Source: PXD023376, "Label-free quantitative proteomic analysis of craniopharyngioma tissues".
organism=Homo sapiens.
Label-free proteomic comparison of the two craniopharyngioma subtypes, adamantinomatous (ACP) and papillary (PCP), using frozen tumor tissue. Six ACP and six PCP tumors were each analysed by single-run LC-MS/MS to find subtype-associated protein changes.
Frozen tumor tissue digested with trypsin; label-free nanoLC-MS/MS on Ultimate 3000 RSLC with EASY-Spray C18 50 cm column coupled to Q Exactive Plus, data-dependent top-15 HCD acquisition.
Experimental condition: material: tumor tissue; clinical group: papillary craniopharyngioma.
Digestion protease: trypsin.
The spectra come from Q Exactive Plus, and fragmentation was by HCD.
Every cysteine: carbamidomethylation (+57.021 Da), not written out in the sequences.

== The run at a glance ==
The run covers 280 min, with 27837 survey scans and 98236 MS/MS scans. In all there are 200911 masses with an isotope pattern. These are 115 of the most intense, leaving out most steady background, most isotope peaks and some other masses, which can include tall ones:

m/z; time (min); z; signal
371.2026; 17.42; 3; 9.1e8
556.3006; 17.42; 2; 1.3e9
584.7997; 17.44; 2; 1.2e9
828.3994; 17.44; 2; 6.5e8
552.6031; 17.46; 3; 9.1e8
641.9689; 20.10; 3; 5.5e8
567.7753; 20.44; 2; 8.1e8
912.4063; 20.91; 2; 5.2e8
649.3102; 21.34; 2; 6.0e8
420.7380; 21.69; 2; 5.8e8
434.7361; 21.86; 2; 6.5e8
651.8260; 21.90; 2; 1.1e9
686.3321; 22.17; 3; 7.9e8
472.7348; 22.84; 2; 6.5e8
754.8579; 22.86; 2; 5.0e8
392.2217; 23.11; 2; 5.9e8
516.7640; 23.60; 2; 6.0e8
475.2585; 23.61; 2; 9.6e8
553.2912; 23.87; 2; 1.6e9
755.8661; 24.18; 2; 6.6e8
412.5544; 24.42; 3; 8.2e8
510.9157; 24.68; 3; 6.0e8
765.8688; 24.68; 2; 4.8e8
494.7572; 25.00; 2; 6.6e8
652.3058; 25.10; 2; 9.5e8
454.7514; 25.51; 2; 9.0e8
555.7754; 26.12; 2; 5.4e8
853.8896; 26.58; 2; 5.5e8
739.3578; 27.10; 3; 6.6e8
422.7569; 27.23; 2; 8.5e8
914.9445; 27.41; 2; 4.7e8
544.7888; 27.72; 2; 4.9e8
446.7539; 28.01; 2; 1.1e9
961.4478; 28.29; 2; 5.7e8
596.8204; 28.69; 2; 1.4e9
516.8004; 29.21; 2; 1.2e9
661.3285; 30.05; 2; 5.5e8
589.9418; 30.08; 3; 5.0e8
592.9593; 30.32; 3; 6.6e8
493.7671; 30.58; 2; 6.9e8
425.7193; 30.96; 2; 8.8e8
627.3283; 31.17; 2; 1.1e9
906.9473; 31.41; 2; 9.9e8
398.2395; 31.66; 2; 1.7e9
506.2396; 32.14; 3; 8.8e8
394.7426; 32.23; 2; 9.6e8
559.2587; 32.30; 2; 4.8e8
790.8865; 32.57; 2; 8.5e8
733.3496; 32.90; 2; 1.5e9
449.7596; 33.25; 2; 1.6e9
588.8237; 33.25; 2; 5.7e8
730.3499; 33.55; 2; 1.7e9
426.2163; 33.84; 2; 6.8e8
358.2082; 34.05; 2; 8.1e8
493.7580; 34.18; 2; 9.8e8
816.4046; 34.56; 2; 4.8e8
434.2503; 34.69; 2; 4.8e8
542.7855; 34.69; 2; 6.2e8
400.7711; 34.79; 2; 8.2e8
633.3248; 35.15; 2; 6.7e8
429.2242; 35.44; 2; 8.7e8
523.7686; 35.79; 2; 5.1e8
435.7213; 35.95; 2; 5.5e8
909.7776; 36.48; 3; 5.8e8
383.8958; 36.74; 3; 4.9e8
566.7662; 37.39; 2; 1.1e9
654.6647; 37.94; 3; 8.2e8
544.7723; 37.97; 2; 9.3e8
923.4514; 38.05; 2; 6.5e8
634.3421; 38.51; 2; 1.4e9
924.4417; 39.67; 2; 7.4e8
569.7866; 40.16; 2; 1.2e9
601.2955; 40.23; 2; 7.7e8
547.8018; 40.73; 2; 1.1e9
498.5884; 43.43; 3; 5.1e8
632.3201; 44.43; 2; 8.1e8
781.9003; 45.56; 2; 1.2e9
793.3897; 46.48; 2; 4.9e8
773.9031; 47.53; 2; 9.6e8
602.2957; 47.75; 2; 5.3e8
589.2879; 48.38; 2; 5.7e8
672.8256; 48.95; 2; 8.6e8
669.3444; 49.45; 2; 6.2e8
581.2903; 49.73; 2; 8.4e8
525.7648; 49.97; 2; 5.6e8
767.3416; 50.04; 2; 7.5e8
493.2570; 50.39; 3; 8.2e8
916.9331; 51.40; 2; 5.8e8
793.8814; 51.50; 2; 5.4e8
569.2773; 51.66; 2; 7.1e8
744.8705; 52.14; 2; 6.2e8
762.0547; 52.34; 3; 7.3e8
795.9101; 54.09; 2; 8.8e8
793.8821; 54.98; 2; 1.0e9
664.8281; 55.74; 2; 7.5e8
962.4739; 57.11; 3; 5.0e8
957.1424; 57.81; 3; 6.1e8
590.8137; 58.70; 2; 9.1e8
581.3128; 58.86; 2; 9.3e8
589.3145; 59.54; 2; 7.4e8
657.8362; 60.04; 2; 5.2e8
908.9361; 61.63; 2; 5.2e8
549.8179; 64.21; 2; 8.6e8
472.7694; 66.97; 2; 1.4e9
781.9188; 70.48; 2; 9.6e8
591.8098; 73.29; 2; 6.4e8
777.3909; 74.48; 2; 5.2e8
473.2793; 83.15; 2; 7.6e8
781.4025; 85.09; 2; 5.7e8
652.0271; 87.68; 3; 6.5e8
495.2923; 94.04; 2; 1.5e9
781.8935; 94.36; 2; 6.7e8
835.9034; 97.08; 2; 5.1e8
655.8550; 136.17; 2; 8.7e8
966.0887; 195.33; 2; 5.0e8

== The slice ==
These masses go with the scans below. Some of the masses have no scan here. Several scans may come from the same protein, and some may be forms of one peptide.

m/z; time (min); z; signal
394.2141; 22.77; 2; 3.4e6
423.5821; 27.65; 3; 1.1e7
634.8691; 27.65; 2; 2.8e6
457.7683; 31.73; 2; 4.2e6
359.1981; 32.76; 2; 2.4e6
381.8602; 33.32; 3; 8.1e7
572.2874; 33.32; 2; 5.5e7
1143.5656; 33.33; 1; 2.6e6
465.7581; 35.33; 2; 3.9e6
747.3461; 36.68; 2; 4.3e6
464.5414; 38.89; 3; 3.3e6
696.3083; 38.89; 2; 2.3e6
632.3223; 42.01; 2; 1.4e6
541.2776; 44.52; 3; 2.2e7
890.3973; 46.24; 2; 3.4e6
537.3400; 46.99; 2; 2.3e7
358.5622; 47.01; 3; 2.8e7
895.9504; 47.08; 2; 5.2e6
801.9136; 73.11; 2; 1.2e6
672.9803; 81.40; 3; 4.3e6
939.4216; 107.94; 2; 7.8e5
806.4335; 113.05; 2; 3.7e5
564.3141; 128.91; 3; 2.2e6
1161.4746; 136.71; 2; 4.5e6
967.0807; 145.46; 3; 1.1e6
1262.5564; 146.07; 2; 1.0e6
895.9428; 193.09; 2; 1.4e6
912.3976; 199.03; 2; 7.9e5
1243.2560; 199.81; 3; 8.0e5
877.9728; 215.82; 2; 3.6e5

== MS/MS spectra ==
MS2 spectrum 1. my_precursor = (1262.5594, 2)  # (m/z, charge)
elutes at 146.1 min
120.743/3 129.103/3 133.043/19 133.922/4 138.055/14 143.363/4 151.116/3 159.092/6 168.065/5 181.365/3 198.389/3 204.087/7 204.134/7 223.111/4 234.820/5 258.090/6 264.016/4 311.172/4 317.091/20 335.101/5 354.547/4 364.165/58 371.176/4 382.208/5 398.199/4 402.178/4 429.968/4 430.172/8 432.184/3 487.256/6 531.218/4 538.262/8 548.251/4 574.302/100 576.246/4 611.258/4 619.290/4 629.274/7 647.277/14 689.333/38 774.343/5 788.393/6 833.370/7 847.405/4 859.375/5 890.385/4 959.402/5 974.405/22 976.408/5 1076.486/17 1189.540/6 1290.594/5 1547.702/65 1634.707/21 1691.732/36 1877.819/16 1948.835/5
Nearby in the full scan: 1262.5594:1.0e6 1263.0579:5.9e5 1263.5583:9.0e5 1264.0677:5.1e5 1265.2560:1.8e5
Candidates, best first:
* CSSLGAAWGSPCTLCQVDPICGK, 99%
From: Fibrillin-1 (FBN1, P35555)
Assigned peaks: 574.302 -> y5; 1547.702 -> y13; 364.165 -> y3; 689.333 -> y6; 1691.732 -> y15; 1634.707 -> y14; 317.091 -> b3-H2O; 133.043 -> a1; 1076.486 -> y9; 1877.819 -> y16; 647.277 -> b7; 430.172 -> b4-H2O; 629.274 -> b7-H2O; 833.370 -> b8; 204.134 -> y2; 258.090 -> internal-PC; 159.092 -> imm(W); 788.393 -> y7; 335.101 -> b3; 1948.835 -> y17; 1290.594 -> y11; 774.343 -> y13++; 959.402 -> b10-H2O; 890.385 -> b9; 371.176 -> internal-PIC; 619.290 -> a7; 402.178 -> internal-LCQ; 576.246 -> b6; 548.251 -> a6; 129.103 -> y1-H2O

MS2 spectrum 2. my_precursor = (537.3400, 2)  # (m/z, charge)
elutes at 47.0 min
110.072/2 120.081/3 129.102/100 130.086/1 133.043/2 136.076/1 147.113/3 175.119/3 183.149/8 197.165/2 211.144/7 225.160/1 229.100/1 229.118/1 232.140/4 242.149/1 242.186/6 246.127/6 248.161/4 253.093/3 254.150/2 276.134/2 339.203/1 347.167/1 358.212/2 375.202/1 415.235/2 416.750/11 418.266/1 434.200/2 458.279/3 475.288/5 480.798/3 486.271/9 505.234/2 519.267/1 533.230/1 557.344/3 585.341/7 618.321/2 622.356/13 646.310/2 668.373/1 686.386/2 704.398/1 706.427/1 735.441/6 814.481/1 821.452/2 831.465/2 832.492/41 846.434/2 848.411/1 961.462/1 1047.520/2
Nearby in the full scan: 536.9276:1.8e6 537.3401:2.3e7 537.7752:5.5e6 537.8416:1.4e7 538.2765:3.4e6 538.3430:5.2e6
Candidates, best first:
* IKPLFGAVTK, 99%
From: Fibrillin-1 (FBN1, P35555)
Assigned peaks: 129.102 -> y1-H2O; 832.492 -> y8; 622.356 -> y6; 416.750 -> y8++; 486.271 -> internal-PLFGA; 585.341 -> internal-PLFGAV; 242.186 -> b2; 735.441 -> y7; 475.288 -> y5; 248.161 -> y2; 480.798 -> y9++; 147.113 -> y1; 120.081 -> imm(F); 276.134 -> internal-FGA; 358.212 -> internal-PLF; 415.235 -> internal-PLFG; 225.160 -> b2-NH3; 130.086 -> y1-NH3; 814.481 -> y8-H2O; 375.202 -> internal-FGAV; 418.266 -> y4

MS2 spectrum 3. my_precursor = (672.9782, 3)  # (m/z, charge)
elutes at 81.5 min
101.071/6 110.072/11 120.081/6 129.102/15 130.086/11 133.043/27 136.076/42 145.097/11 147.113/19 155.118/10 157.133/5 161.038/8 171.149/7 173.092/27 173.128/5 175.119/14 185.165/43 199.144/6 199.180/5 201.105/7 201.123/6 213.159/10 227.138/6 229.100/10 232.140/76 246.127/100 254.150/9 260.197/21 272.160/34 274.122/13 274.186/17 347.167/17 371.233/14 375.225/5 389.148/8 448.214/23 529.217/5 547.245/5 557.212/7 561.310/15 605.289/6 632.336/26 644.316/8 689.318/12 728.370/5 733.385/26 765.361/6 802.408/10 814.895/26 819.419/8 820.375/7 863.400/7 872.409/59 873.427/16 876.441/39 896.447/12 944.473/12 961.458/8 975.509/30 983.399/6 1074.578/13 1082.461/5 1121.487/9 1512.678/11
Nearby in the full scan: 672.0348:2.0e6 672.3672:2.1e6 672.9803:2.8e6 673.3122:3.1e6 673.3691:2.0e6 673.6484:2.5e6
Candidates, best first:
* CIDVRPGYCYTALTN(deam)GR, 99%
From: Fibrillin-1 (FBN1, P35555)
Assigned peaks: 246.127 -> a2; 232.140 -> y2; 872.409 -> y15++; 136.076 -> imm(Y); 133.043 -> a1; 173.092 -> internal-TA; 814.895 -> y14++; 632.336 -> y6; 733.385 -> y7; 448.214 -> y4; 347.167 -> y3; 175.119 -> y1; 274.122 -> b2; 896.447 -> y8; 145.097 -> internal-TA-CO; 1512.678 -> y13-NH3; 1121.487 -> b9; 644.316 -> b5; 961.458 -> b8; 389.148 -> b3; 863.400 -> y15-H2O++; 765.361 -> y13++

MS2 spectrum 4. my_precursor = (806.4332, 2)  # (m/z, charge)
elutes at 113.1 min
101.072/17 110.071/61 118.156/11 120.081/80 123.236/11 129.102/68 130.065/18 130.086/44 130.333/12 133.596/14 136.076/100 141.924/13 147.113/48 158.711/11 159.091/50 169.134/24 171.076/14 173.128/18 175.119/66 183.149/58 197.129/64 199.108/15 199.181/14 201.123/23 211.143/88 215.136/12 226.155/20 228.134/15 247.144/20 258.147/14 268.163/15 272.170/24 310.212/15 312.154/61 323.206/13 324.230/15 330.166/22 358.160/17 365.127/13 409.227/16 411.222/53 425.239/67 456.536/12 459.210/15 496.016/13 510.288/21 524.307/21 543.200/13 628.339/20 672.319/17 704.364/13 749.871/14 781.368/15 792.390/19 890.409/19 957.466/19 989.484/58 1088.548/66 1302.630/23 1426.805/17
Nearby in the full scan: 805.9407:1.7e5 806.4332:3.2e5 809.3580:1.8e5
Candidates, best first:
* LPVDVVVNASNEDLK, 99%
From: Protein mono-ADP-ribosyltransferase PARP14 (PARP14, Q460N5)
Assigned peaks: 211.143 -> b2; 129.102 -> y1-H2O; 425.239 -> b4; 1088.548 -> y10; 312.154 -> internal-PVD; 989.484 -> y9; 183.149 -> a2; 411.222 -> internal-PVDV; 147.113 -> y1; 130.086 -> y1-NH3; 1302.630 -> y12; 524.307 -> b5; 510.288 -> internal-PVDVV; 890.409 -> y8; 358.160 -> internal-EDL; 310.212 -> b3

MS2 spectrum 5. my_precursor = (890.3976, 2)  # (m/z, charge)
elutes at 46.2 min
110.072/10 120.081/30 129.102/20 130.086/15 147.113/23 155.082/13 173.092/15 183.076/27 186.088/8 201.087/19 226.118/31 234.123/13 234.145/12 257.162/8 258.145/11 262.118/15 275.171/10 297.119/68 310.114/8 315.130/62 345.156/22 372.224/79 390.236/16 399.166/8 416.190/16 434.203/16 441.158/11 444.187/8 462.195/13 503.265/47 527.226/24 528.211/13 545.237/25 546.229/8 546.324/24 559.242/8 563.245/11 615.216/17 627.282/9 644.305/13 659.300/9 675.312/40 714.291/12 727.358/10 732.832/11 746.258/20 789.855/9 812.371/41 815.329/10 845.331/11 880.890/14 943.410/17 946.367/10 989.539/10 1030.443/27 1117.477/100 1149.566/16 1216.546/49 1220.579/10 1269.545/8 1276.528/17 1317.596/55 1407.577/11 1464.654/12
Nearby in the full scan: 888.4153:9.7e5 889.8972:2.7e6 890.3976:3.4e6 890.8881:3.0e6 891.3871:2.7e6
Candidates, best first:
* EANFTVSSMHGDMPQK via the M+1 peak, 90%
From: Eukaryotic initiation factor 4A-III (EIF4A3, P38919)
Assigned peaks: 1117.477 -> y10; 372.224 -> y3; 297.119 -> b3-H2O; 315.130 -> b3; 1317.596 -> y12; 1216.546 -> y11; 503.265 -> y4; 812.371 -> y7; 675.312 -> y6; 226.118 -> internal-PQ; 120.081 -> imm(F); 183.076 -> b2-H2O; 1030.443 -> y9; 545.237 -> b5-H2O; 147.113 -> y1; 129.102 -> y1-H2O; 201.087 -> b2; 943.410 -> y8; 1276.528 -> b12; 434.203 -> a4; 262.118 -> internal-NF; 130.086 -> y1-NH3; 173.092 -> a2; 880.890 -> precursor-H2O++; 234.123 -> internal-NF-CO; 462.195 -> b4; 644.305 -> b6-H2O; 1464.654 -> y13; 1407.577 -> b13; 258.145 -> y2-NH3; 441.158 -> internal-MHGD; 732.832 -> y13++; 563.245 -> b5; 110.072 -> imm(H); 275.171 -> y2; 789.855 -> y14++; 659.300 -> y12++; 257.162 -> y2-H2O; 186.088 -> internal-AN; 559.242 -> y10++; 444.187 -> b4-H2O; 310.114 -> internal-HGD

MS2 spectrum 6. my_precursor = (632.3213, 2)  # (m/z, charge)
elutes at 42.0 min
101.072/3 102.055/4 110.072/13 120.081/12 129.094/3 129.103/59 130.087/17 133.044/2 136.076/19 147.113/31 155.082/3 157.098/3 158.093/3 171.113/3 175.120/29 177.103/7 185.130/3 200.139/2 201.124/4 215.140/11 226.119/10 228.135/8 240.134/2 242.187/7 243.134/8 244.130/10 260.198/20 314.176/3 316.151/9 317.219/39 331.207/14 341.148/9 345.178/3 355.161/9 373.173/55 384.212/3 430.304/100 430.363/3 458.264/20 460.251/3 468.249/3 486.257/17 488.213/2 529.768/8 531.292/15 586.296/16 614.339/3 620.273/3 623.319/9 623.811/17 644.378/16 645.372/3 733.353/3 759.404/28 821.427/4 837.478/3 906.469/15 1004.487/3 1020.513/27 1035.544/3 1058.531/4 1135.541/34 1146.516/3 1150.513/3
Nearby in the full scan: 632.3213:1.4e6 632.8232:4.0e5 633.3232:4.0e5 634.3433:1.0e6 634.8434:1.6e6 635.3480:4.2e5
Candidates, best first:
* KDNFDIAEGVR, 99%
From: 2'-5'-oligoadenylate synthase 2 (OAS2, P29728)
Assigned peaks: 1135.541 -> y10; 175.120 -> y1; 759.404 -> y7; 1020.513 -> y9; 623.811 -> precursor-NH3++; 644.378 -> y6; 531.292 -> y5; 906.469 -> y8; 331.207 -> y3; 120.081 -> imm(F); 244.130 -> b2; 226.119 -> b2-H2O; 623.319 -> precursor-H2O++; 341.148 -> b3-NH3; 102.055 -> imm(E); 158.093 -> y1-NH3; 620.273 -> b5; 733.353 -> b6; 460.251 -> y4; 488.213 -> b4-NH3

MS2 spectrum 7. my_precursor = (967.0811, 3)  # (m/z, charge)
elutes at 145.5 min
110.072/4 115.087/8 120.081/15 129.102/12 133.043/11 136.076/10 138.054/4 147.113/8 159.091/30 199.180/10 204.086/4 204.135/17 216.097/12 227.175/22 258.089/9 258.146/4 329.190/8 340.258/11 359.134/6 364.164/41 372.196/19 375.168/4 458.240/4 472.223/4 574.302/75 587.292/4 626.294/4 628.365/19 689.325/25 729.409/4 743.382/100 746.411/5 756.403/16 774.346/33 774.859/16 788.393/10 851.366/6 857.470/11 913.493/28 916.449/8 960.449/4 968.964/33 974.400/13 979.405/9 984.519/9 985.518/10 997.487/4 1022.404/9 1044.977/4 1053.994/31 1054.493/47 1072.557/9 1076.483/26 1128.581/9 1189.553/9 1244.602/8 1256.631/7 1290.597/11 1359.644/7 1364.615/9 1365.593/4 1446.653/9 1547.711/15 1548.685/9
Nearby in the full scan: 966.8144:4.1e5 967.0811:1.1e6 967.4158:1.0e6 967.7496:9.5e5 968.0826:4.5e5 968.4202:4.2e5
Relative to scan 1, this peptide measures about 375.12 Da heavier. Recurring here: scan 1's y3, y5, y6, y7, y9, y11, y13 and y13++. Moved by the same mass: scan 1's b7 to 1022.404 (b10 here).
Candidates, best first:
* SQCCSSLGAAWGSPCTLCQVDPICGK, 99%
From: Fibrillin-1 (FBN1, P35555)
Assigned peaks: 574.302 -> y5; 364.164 -> y3; 774.346 -> y13++; 159.091 -> imm(W); 1076.483 -> y9; 689.325 -> y6; 204.135 -> y2; 1547.711 -> y13; 129.102 -> y1-H2O; 216.097 -> b2; 133.043 -> imm(C(cam)); 1290.597 -> y11; 788.393 -> y7; 1022.404 -> b10; 1189.553 -> y10; 916.449 -> y8; 147.113 -> y1; 359.134 -> internal-PCT; 472.223 -> internal-PCTL; 258.146 -> internal-SLG; 375.168 -> internal-CTL

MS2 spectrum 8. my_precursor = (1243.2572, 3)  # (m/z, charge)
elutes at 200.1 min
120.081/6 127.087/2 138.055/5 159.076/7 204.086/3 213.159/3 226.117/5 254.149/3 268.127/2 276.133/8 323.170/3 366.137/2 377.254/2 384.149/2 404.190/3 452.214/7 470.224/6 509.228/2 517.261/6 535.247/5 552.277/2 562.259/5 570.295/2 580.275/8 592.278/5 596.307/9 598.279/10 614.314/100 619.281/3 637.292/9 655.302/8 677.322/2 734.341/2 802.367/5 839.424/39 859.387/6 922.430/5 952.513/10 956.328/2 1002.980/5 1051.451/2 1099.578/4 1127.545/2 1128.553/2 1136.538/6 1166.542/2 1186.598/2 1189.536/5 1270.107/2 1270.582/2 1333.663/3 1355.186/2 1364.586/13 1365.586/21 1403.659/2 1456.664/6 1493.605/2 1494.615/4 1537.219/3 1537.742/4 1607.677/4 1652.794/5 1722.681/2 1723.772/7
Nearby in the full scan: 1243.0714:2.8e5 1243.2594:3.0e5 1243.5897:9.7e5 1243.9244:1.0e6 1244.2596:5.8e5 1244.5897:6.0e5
Candidates, best first: no reliable match

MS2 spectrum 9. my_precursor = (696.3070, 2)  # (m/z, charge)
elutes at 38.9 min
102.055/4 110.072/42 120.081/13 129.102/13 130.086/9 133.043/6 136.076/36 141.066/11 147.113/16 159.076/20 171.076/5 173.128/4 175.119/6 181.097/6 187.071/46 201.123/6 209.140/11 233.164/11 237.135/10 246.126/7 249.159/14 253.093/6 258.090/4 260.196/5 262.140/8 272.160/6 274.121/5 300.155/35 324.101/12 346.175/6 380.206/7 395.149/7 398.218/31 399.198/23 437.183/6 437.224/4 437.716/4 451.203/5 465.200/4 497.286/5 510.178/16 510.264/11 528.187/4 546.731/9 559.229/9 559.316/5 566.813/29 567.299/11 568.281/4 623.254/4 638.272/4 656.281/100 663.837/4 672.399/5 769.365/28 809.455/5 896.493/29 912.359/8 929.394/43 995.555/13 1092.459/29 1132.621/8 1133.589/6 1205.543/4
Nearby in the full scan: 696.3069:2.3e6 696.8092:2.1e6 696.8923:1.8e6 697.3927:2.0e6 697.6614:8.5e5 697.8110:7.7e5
Candidates, best first:
* GELYCLPCHDK, 99%
From: LIM and senescent cell antigen-like-containing domain protein 1 (LIMS1, P48059) (or a close relative)
Assigned peaks: 656.281 -> y5; 187.071 -> b2; 929.394 -> y7; 110.072 -> imm(H); 136.076 -> imm(Y); 300.155 -> b3; 1092.459 -> y8; 769.365 -> y6; 399.198 -> y3; 159.076 -> a2; 510.178 -> internal-PCHD; 147.113 -> y1; 129.102 -> y1-H2O; 324.101 -> internal-YC; 546.731 -> y8++; 559.229 -> y4; 130.086 -> y1-NH3; 262.140 -> y2; 246.126 -> internal-CL-CO; 395.149 -> internal-PCH; 253.093 -> internal-HD; 437.183 -> internal-LYC; 133.043 -> imm(C(cam)); 272.160 -> a3; 274.121 -> internal-CL; 1205.543 -> y9; 102.055 -> imm(E); 638.272 -> y5-H2O; 465.200 -> y7++; 258.090 -> internal-PC; 623.254 -> b5
Another precursor seems to contribute: FIHVSHLNANIK/2 at m/z 696.89, with 260.196 -> y2; 398.218 -> b3; 497.286 -> b4; 559.316 -> y5; 672.399 -> y6; 896.493 -> y8; 995.555 -> y9; 1132.621 -> y10; 1133.589 -> b10

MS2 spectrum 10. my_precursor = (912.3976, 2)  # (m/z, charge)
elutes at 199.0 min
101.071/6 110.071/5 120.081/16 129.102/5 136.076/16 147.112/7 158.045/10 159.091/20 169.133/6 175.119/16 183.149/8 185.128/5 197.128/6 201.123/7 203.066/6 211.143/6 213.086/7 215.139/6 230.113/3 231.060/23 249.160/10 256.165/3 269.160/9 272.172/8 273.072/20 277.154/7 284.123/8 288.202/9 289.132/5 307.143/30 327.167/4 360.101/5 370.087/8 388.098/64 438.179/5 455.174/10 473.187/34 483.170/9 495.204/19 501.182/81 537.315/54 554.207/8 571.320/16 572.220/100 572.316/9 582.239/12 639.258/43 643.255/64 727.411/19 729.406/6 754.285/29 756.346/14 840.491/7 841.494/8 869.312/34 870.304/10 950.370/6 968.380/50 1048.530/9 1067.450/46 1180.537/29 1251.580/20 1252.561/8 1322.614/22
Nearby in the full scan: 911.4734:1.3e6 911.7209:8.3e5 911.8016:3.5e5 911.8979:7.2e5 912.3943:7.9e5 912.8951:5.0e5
Candidates, best first: none found

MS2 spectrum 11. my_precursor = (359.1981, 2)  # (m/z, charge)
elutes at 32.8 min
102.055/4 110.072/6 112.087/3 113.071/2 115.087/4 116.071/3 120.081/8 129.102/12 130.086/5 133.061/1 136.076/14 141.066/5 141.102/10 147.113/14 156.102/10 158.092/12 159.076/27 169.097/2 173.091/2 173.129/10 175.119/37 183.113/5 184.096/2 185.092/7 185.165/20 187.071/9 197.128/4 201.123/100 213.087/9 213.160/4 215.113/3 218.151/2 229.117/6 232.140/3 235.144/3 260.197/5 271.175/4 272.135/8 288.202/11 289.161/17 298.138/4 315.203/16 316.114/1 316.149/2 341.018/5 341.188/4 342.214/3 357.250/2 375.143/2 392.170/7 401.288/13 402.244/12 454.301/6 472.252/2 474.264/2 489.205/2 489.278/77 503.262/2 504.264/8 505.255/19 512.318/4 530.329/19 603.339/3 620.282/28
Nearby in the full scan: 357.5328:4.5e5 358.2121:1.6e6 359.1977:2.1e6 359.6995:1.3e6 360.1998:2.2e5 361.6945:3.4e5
Candidates, best first:
* DISIGGR, 95%
From: Laminin subunit alpha-5 (LAMA5, O15230)
Assigned peaks: 201.123 -> a2; 489.278 -> y5; 175.119 -> y1; 289.161 -> y3; 402.244 -> y4; 158.092 -> y1-NH3; 272.135 -> y3-NH3; 229.117 -> b2; 298.138 -> b3-H2O; 112.087 -> imm(R-NH3); 232.140 -> y2; 215.113 -> y2-NH3; 472.252 -> y5-NH3; 316.149 -> b3

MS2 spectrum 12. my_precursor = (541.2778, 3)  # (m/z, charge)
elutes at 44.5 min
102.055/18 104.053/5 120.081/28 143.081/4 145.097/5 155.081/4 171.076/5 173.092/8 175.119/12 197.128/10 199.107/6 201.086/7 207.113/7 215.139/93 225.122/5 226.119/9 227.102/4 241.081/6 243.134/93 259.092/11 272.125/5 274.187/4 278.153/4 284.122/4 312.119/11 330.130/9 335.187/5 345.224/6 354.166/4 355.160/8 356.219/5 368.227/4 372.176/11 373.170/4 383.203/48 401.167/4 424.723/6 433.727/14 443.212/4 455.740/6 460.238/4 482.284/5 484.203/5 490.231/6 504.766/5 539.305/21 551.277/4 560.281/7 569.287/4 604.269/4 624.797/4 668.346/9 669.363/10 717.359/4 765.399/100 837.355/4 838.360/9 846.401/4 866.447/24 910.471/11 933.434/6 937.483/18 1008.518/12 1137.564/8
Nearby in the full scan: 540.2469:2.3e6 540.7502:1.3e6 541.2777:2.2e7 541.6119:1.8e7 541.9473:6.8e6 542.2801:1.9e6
Candidates, best first:
* LELEEAATPEGHAVR, 99%
From: Laminin subunit alpha-5 (LAMA5, O15230)
Assigned peaks: 765.399 -> y7; 215.139 -> a2; 243.134 -> b2; 383.203 -> y7++; 866.447 -> y8; 539.305 -> y5; 937.483 -> y9; 102.055 -> imm(E); 433.727 -> y8++; 175.119 -> y1; 1008.518 -> y10; 372.176 -> internal-ELE; 259.092 -> internal-EE; 312.119 -> internal-EEA-H2O; 668.346 -> y6; 330.130 -> internal-EEA; 173.092 -> internal-AT; 1137.564 -> y11; 560.281 -> y11-H2O++; 201.086 -> internal-EA; 199.107 -> internal-TP; 424.723 -> y8-H2O++; 345.224 -> y3; 241.081 -> internal-EE-H2O; 272.125 -> internal-EAA; 482.284 -> y4; 145.097 -> internal-AT-CO; 225.122 -> b2-H2O; 356.219 -> b3; 504.766 -> y10++; 443.212 -> internal-LEEA; 373.170 -> internal-EAAT; 460.238 -> y9-H2O++; 569.287 -> y11++; 354.166 -> internal-ELE-H2O; 274.187 -> y2; 143.081 -> internal-AA; 227.102 -> internal-PE; 155.081 -> internal-AT-H2O; 624.797 -> y12-H2O++; 401.167 -> internal-EEAA; 284.122 -> internal-PEG

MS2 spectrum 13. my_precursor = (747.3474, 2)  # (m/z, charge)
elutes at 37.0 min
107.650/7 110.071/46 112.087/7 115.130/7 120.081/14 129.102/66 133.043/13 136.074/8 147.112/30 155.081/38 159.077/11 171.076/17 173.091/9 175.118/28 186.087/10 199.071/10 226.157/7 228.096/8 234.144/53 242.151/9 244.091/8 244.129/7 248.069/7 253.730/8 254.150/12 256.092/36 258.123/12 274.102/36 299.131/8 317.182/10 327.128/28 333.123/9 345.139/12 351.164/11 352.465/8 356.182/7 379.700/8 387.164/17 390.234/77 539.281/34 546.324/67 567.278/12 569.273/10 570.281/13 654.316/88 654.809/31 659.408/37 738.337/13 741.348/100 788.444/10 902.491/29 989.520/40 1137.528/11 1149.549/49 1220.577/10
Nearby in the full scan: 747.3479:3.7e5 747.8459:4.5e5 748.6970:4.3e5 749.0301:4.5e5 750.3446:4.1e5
Candidates, best first:
* GDTACSNEIGVGVSK, 99%
From: Fibrillin-1 (FBN1, P35555)
Assigned peaks: 390.234 -> y4; 546.324 -> y6; 129.102 -> y1-H2O; 234.144 -> y2; 1149.549 -> y11; 989.520 -> y10; 155.081 -> internal-TA-H2O; 659.408 -> y7; 274.102 -> b3; 256.092 -> b3-H2O; 147.112 -> y1; 902.491 -> y9; 327.128 -> b4-H2O; 133.043 -> imm(C(cam)); 738.337 -> precursor-H2O++; 345.139 -> b4; 1220.577 -> y12; 788.444 -> y8; 333.123 -> internal-TAC; 173.091 -> internal-TA; 244.091 -> internal-NE; 248.069 -> internal-CS; 244.129 -> internal-GVS

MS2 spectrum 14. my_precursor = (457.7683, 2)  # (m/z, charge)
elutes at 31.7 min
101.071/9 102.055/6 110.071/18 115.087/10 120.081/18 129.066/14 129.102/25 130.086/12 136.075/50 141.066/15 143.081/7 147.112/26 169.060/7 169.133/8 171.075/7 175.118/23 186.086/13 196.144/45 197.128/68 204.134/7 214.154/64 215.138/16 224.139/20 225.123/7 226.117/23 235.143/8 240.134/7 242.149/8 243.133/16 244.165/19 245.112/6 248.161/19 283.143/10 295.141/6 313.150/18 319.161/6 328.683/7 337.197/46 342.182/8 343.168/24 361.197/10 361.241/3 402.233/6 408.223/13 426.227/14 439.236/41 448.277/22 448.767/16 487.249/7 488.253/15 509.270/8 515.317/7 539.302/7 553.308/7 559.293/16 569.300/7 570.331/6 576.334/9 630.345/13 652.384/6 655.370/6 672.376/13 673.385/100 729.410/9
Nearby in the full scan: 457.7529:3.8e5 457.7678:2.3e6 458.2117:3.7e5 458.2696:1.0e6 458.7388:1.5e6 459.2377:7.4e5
Candidates, best first:
* QLPQSITK, 99%
From: Fibrillin-1 (FBN1, P35555)
Assigned peaks: 673.385 -> y6; 214.154 -> a2; 337.197 -> y6++; 147.112 -> y1; 129.102 -> y1-H2O; 448.277 -> y4; 224.139 -> b2-H2O; 248.161 -> y2; 313.150 -> internal-PQS; 448.767 -> precursor-H2O++; 130.086 -> y1-NH3; 101.071 -> a1; 576.334 -> y5; 242.149 -> b2; 225.123 -> b2-NH3; 328.683 -> y6-NH3++; 295.141 -> internal-PQS-H2O; 655.370 -> y6-H2O; 361.241 -> y3

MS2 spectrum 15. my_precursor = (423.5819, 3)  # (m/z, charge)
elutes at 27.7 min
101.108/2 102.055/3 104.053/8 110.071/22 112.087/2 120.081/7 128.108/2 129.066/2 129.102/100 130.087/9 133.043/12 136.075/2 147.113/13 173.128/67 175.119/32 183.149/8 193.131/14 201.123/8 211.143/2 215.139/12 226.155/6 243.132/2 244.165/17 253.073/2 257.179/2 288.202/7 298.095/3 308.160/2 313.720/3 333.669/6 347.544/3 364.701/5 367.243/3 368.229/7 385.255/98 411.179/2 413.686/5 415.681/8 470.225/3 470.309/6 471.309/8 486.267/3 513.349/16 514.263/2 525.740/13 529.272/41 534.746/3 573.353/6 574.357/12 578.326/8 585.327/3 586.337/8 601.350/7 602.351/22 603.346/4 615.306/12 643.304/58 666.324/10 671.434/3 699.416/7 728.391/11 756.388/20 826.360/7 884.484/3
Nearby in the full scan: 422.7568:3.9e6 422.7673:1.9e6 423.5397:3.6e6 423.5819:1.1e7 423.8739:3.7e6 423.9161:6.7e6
Candidates, best first:
* LDREEIKPIR, 99%
From: Carnitine O-palmitoyltransferase 1, liver isoform (CPT1A, P50416)
Assigned peaks: 385.255 -> y3; 643.304 -> b5; 175.119 -> y1; 756.388 -> b6; 513.349 -> y4; 193.131 -> y3++; 615.306 -> a5; 728.391 -> a6; 578.326 -> y9++; 201.123 -> a2; 368.229 -> y3-NH3; 288.202 -> y2; 313.720 -> y5++; 884.484 -> b7; 486.267 -> a4; 367.243 -> y3-H2O; 347.544 -> y8+++; 102.055 -> imm(E); 514.263 -> b4; 257.179 -> y4++; 112.087 -> imm(R-NH3); 101.108 -> imm(K)

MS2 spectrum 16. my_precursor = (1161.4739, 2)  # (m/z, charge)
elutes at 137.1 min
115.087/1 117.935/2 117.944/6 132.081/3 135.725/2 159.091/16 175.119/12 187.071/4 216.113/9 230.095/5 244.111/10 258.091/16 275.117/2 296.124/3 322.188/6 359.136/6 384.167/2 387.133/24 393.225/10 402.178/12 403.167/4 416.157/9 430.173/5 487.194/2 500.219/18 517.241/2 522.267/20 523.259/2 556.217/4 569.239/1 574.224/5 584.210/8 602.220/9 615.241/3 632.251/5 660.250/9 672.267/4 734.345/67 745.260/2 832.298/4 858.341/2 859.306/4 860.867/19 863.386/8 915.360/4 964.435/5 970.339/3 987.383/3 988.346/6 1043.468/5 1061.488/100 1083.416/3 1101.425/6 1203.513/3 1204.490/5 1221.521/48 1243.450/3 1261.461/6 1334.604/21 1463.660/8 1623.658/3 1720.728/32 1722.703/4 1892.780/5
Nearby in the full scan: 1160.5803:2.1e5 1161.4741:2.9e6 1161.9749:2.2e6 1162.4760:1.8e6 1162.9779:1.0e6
Candidates, best first:
* GEGWGDPCELCPTEPDEAFR, 99%
From: Fibrillin-1 (FBN1, P35555)
Assigned peaks: 1061.488 -> y9; 734.345 -> y6; 1221.521 -> y10; 1720.728 -> y14; 387.133 -> internal-PCE; 1334.604 -> y11; 522.267 -> y4; 860.867 -> y14++; 500.219 -> internal-PCEL; 159.091 -> imm(W); 258.091 -> internal-PC; 402.178 -> a4; 175.119 -> y1; 393.225 -> y3; 602.220 -> b6; 416.157 -> internal-GWGD; 660.250 -> internal-PCELC; 863.386 -> y7; 584.210 -> b6-H2O; 1261.461 -> b11; 1101.425 -> b10; 988.346 -> b9; 322.188 -> y2; 359.136 -> internal-WGD; 230.095 -> internal-PC-CO; 1204.490 -> y10-NH3; 964.435 -> y8; 574.224 -> a6; 1892.780 -> y16; 430.173 -> b4; 187.071 -> b2; 403.167 -> internal-CEL; 859.306 -> b8; 1203.513 -> y10-H2O; 970.339 -> b9-H2O; 1083.416 -> b10-H2O; 1243.450 -> b11-H2O; 487.194 -> b5

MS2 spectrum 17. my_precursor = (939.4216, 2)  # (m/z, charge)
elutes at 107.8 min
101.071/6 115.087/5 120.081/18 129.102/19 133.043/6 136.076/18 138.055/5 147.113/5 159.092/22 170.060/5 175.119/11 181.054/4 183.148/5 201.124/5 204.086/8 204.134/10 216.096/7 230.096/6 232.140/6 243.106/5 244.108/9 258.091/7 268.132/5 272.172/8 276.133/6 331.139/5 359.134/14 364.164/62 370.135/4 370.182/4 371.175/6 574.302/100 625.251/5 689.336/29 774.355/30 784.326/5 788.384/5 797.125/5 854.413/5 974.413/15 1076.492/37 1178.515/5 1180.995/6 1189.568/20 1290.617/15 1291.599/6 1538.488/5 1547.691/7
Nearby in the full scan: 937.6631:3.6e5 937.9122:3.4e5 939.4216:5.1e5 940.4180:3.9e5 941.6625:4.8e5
Relative to scan 1, the neutral mass is about 646.28 Da lighter. Recurring here: that scan's y2, y3, y5, y6, y9, y11, y13 and y13++. Moved by the same mass: scan 1's b9 to 244.108 (b2 here).
Candidates, best first:
* WGSPCTLCQVDPICGK, 99%
From: Fibrillin-1 (FBN1, P35555)
Assigned peaks: 574.302 -> y5; 364.164 -> y3; 1076.492 -> y9; 774.355 -> y13++; 689.336 -> y6; 159.092 -> imm(W); 1189.568 -> y10; 129.102 -> y1-H2O; 1290.617 -> y11; 204.134 -> y2; 244.108 -> b2; 1547.691 -> y13; 258.091 -> internal-PC; 101.071 -> imm(Q); 133.043 -> imm(C(cam)); 371.175 -> internal-PIC; 230.096 -> internal-PC-CO; 331.139 -> b3; 147.113 -> y1

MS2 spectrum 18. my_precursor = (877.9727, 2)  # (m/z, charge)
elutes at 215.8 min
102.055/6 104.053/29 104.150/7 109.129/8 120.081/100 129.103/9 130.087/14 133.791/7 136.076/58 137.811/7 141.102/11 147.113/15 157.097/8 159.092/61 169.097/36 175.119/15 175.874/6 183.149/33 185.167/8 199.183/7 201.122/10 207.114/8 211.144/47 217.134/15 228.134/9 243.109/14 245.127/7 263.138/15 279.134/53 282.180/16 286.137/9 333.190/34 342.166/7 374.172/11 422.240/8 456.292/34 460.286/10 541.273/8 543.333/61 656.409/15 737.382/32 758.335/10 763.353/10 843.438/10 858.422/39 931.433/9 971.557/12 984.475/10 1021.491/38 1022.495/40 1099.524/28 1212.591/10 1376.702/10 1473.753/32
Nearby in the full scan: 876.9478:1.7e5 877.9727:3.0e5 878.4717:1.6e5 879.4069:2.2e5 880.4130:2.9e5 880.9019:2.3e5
Candidates, best first:
* LPAPFEESLDLPLWK, 99%
From: Protein mono-ADP-ribosyltransferase PARP14 (PARP14, Q460N5)
Assigned peaks: 120.081 -> imm(F); 159.092 -> imm(W); 543.333 -> y4; 211.144 -> b2; 169.097 -> internal-PA; 333.190 -> y2; 183.149 -> a2; 737.382 -> y12++; 1473.753 -> y12; 1099.524 -> b10; 282.180 -> b3; 147.113 -> y1; 217.134 -> internal-PF-CO; 656.409 -> y5; 130.087 -> y1-NH3; 971.557 -> y8; 374.172 -> internal-PFE; 141.102 -> internal-PA-CO; 1376.702 -> y11; 201.122 -> internal-SL; 129.103 -> y1-H2O; 245.127 -> internal-PF; 102.055 -> imm(E)

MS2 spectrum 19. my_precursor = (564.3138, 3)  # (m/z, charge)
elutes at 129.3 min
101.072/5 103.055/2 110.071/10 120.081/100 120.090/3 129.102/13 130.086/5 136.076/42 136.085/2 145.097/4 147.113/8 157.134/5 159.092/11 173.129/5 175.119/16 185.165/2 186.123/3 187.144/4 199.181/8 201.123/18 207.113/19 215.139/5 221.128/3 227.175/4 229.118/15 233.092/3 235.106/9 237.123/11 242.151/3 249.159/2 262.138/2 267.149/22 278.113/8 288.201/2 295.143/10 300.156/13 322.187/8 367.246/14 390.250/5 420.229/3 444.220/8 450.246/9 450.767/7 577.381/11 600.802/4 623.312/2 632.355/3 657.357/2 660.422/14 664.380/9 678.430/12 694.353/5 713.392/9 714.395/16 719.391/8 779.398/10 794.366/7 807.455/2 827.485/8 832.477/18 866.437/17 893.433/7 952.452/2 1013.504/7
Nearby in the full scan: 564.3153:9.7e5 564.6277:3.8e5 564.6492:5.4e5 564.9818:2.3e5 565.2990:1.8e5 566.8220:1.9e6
Candidates, best first:
* RPLPLTFSDTLQFR, 99%
From: Unconventional myosin-If (MYO1F, O00160)
Assigned peaks: 120.081 -> imm(F); 866.437 -> y7; 175.119 -> y1; 367.246 -> b3; 660.422 -> b6-H2O; 678.430 -> b6; 577.381 -> b5; 779.398 -> y6; 450.246 -> y3; 664.380 -> y5; 719.391 -> y12++; 322.187 -> y2; 1013.504 -> y8; 101.072 -> imm(Q)

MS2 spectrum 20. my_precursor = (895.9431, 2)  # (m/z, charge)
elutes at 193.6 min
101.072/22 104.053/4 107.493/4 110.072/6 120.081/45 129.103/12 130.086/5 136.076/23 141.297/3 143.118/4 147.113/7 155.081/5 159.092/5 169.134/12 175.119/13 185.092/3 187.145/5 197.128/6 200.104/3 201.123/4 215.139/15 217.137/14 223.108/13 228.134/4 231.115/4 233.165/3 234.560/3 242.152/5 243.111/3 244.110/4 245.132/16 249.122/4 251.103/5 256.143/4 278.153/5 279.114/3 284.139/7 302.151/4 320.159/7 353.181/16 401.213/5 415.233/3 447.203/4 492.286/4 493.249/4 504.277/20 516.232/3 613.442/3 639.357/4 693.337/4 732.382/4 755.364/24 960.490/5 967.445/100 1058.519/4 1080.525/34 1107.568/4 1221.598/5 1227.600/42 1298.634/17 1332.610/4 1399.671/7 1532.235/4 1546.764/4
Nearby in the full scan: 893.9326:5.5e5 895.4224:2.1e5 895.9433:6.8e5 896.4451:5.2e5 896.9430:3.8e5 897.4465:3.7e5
Candidates, best first:
* LMFTAFLPDSTGSFTR, 99%
From: Nuclear factor NF-kappa-B p105 subunit (NFKB1, P19838)
Assigned peaks: 967.445 -> y9; 120.081 -> imm(F); 1227.600 -> y11; 1080.525 -> y10; 755.364 -> y7; 1298.634 -> y12; 245.132 -> b2; 217.137 -> a2; 175.119 -> y1; 320.159 -> internal-FTA; 1399.671 -> y13; 1546.764 -> y14; 302.151 -> internal-FTA-H2O; 249.122 -> internal-FT; 104.053 -> imm(M); 693.337 -> b6-H2O; 493.249 -> b4; 279.114 -> internal-MF

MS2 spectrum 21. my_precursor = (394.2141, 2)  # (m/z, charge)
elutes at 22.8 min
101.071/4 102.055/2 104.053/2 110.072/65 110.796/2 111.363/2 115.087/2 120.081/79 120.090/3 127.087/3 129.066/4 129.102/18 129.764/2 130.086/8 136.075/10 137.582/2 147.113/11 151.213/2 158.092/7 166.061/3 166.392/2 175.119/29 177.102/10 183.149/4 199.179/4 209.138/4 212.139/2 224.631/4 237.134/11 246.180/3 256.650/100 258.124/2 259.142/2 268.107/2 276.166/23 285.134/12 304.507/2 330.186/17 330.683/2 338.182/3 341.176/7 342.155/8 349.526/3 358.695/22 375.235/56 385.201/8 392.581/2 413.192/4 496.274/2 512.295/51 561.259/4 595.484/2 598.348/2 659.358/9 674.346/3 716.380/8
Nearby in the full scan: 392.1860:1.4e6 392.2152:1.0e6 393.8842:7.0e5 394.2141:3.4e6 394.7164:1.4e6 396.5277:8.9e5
Candidates, best first:
* AGFHVTR, 99%
From: Fibrillin-1 (FBN1, P35555)
Assigned peaks: 256.650 -> y4++; 120.081 -> imm(F); 110.072 -> imm(H); 375.235 -> y3; 512.295 -> y4; 175.119 -> y1; 276.166 -> y2; 358.695 -> y6++; 330.186 -> y5++; 285.134 -> internal-FH; 237.134 -> internal-HV; 659.358 -> y5; 716.380 -> y6; 342.155 -> internal-GFH; 158.092 -> y1-NH3; 413.192 -> b4; 209.138 -> internal-HV-CO; 129.066 -> b2; 101.071 -> a2; 338.182 -> internal-HVT; 259.142 -> y2-NH3; 258.124 -> b3-H2O

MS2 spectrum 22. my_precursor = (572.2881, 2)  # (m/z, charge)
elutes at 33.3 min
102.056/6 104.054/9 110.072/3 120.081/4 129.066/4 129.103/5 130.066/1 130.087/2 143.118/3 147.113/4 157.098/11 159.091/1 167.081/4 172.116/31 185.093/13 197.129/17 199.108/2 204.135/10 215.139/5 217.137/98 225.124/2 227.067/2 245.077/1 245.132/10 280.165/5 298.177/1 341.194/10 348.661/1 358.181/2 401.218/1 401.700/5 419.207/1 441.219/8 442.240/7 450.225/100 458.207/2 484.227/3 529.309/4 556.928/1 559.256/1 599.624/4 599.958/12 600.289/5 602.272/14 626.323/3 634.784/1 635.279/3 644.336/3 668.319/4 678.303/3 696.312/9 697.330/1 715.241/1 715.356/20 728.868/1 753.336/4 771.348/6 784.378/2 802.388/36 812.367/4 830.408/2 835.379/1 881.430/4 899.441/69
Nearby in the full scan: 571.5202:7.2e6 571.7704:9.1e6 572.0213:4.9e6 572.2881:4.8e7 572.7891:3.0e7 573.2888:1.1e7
Candidates, best first:
* MIPSLCTHGK, 99%
From: Fibrillin-1 (FBN1, P35555)
Assigned peaks: 450.225 -> y8++; 217.137 -> a2; 899.441 -> y8; 802.388 -> y7; 715.356 -> y6; 602.272 -> y5; 185.093 -> internal-PS; 157.098 -> internal-PS-CO; 204.135 -> y2; 341.194 -> y3; 245.132 -> b2; 696.312 -> internal-PSLCTH; 104.054 -> imm(M); 441.219 -> y8-H2O++; 442.240 -> y4; 129.103 -> y1-H2O; 401.700 -> y7++; 280.165 -> internal-IPS-H2O; 167.081 -> internal-PS-H2O; 881.430 -> y8-H2O; 147.113 -> y1; 110.072 -> imm(H); 130.087 -> y1-NH3; 784.378 -> y7-H2O; 358.181 -> y6++; 458.207 -> internal-PSLC; 298.177 -> internal-IPS; 559.256 -> internal-PSLCT

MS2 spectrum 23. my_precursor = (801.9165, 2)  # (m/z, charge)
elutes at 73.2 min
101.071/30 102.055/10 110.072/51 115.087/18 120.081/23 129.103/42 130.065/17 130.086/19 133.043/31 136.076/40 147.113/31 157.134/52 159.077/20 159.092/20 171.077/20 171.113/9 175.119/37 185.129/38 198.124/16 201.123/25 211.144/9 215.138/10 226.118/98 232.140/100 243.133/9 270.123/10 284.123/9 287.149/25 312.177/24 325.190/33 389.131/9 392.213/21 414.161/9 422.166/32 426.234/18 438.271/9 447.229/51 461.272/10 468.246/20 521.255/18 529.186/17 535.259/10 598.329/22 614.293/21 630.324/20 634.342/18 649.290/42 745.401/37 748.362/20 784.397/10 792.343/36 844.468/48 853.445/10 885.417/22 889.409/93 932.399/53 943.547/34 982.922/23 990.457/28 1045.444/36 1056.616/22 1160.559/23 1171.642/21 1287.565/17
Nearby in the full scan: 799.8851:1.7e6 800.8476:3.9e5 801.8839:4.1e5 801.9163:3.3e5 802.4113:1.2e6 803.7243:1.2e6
Candidates, best first:
* TGSDADLVVFHNSLK, 90%
From: 2'-5'-oligoadenylate synthase 2 (OAS2, P29728)
Assigned peaks: 110.072 -> imm(H); 844.468 -> y7; 129.103 -> y1-H2O; 745.401 -> y6; 943.547 -> y8; 147.113 -> y1; 120.081 -> imm(F); 1056.616 -> y9; 598.329 -> y5; 1171.642 -> y10; 159.077 -> b2; 130.086 -> y1-NH3; 529.186 -> b6-H2O; 461.272 -> y4; 414.161 -> b5-H2O; 389.131 -> internal-SDAD

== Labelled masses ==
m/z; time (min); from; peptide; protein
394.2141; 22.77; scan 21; AGFHVTR; FBN1
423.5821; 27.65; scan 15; LDREEIKPIR; CPT1A
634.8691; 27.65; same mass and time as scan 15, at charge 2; LDREEIKPIR; CPT1A
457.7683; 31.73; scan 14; QLPQSITK; FBN1
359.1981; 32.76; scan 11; DISIGGR; LAMA5
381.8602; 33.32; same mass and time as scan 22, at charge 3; MIPSLCTHGK; FBN1
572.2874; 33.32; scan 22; MIPSLCTHGK; FBN1
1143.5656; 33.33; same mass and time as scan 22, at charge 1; MIPSLCTHGK; FBN1
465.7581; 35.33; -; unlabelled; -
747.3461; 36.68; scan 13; GDTACSNEIGVGVSK; FBN1
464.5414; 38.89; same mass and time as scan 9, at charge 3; GELYCLPCHDK; LIMS1 (or a close relative)
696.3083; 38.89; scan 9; GELYCLPCHDK; LIMS1 (or a close relative)
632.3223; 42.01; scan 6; KDNFDIAEGVR; OAS2
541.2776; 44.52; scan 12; LELEEAATPEGHAVR; LAMA5
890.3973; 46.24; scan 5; EANFTVSSMHGDMPQK via the M+1 peak; EIF4A3
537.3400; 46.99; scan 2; IKPLFGAVTK; FBN1
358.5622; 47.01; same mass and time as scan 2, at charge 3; IKPLFGAVTK; FBN1
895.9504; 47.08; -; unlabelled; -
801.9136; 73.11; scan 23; TGSDADLVVFHNSLK; OAS2
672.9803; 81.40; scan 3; CIDVRPGYCYTALTN(deam)GR; FBN1
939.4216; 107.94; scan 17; WGSPCTLCQVDPICGK; FBN1
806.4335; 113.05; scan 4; LPVDVVVNASNEDLK; PARP14
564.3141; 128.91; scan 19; RPLPLTFSDTLQFR; MYO1F
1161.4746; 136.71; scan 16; GEGWGDPCELCPTEPDEAFR; FBN1
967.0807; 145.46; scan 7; SQCCSSLGAAWGSPCTLCQVDPICGK; FBN1
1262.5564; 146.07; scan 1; CSSLGAAWGSPCTLCQVDPICGK; FBN1
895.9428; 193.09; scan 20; LMFTAFLPDSTGSFTR; NFKB1
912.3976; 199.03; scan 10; unlabelled; -
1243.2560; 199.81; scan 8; unlabelled; -
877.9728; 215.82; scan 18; LPAPFEESLDLPLWK; PARP14

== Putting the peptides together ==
- Scans 1, 2, 3, 7, 13, 14, 16, 17, 21 and 22: 10 peptides of Fibrillin-1 (FBN1, P35555). These scans cover residues 328-344, 348-355, 559-565, 671-680, 873-898, 1034-1043, 1545-1559 and 2089-2108 of its 2871 residues.
- Scans 4 and 18: 2 peptides of Protein mono-ADP-ribosyltransferase PARP14 (PARP14, Q460N5). These scans cover residues 318-332 and 814-828 of its 1801 residues.
- Scans 6 and 23: 2 peptides of 2'-5'-oligoadenylate synthase 2 (OAS2, P29728). These scans cover residues 239-249 and 405-419 of its 719 residues.
- Scans 11 and 12: 2 peptides of Laminin subunit alpha-5 (LAMA5, O15230). These scans cover residues 293-299 and 876-890 of its 3695 residues.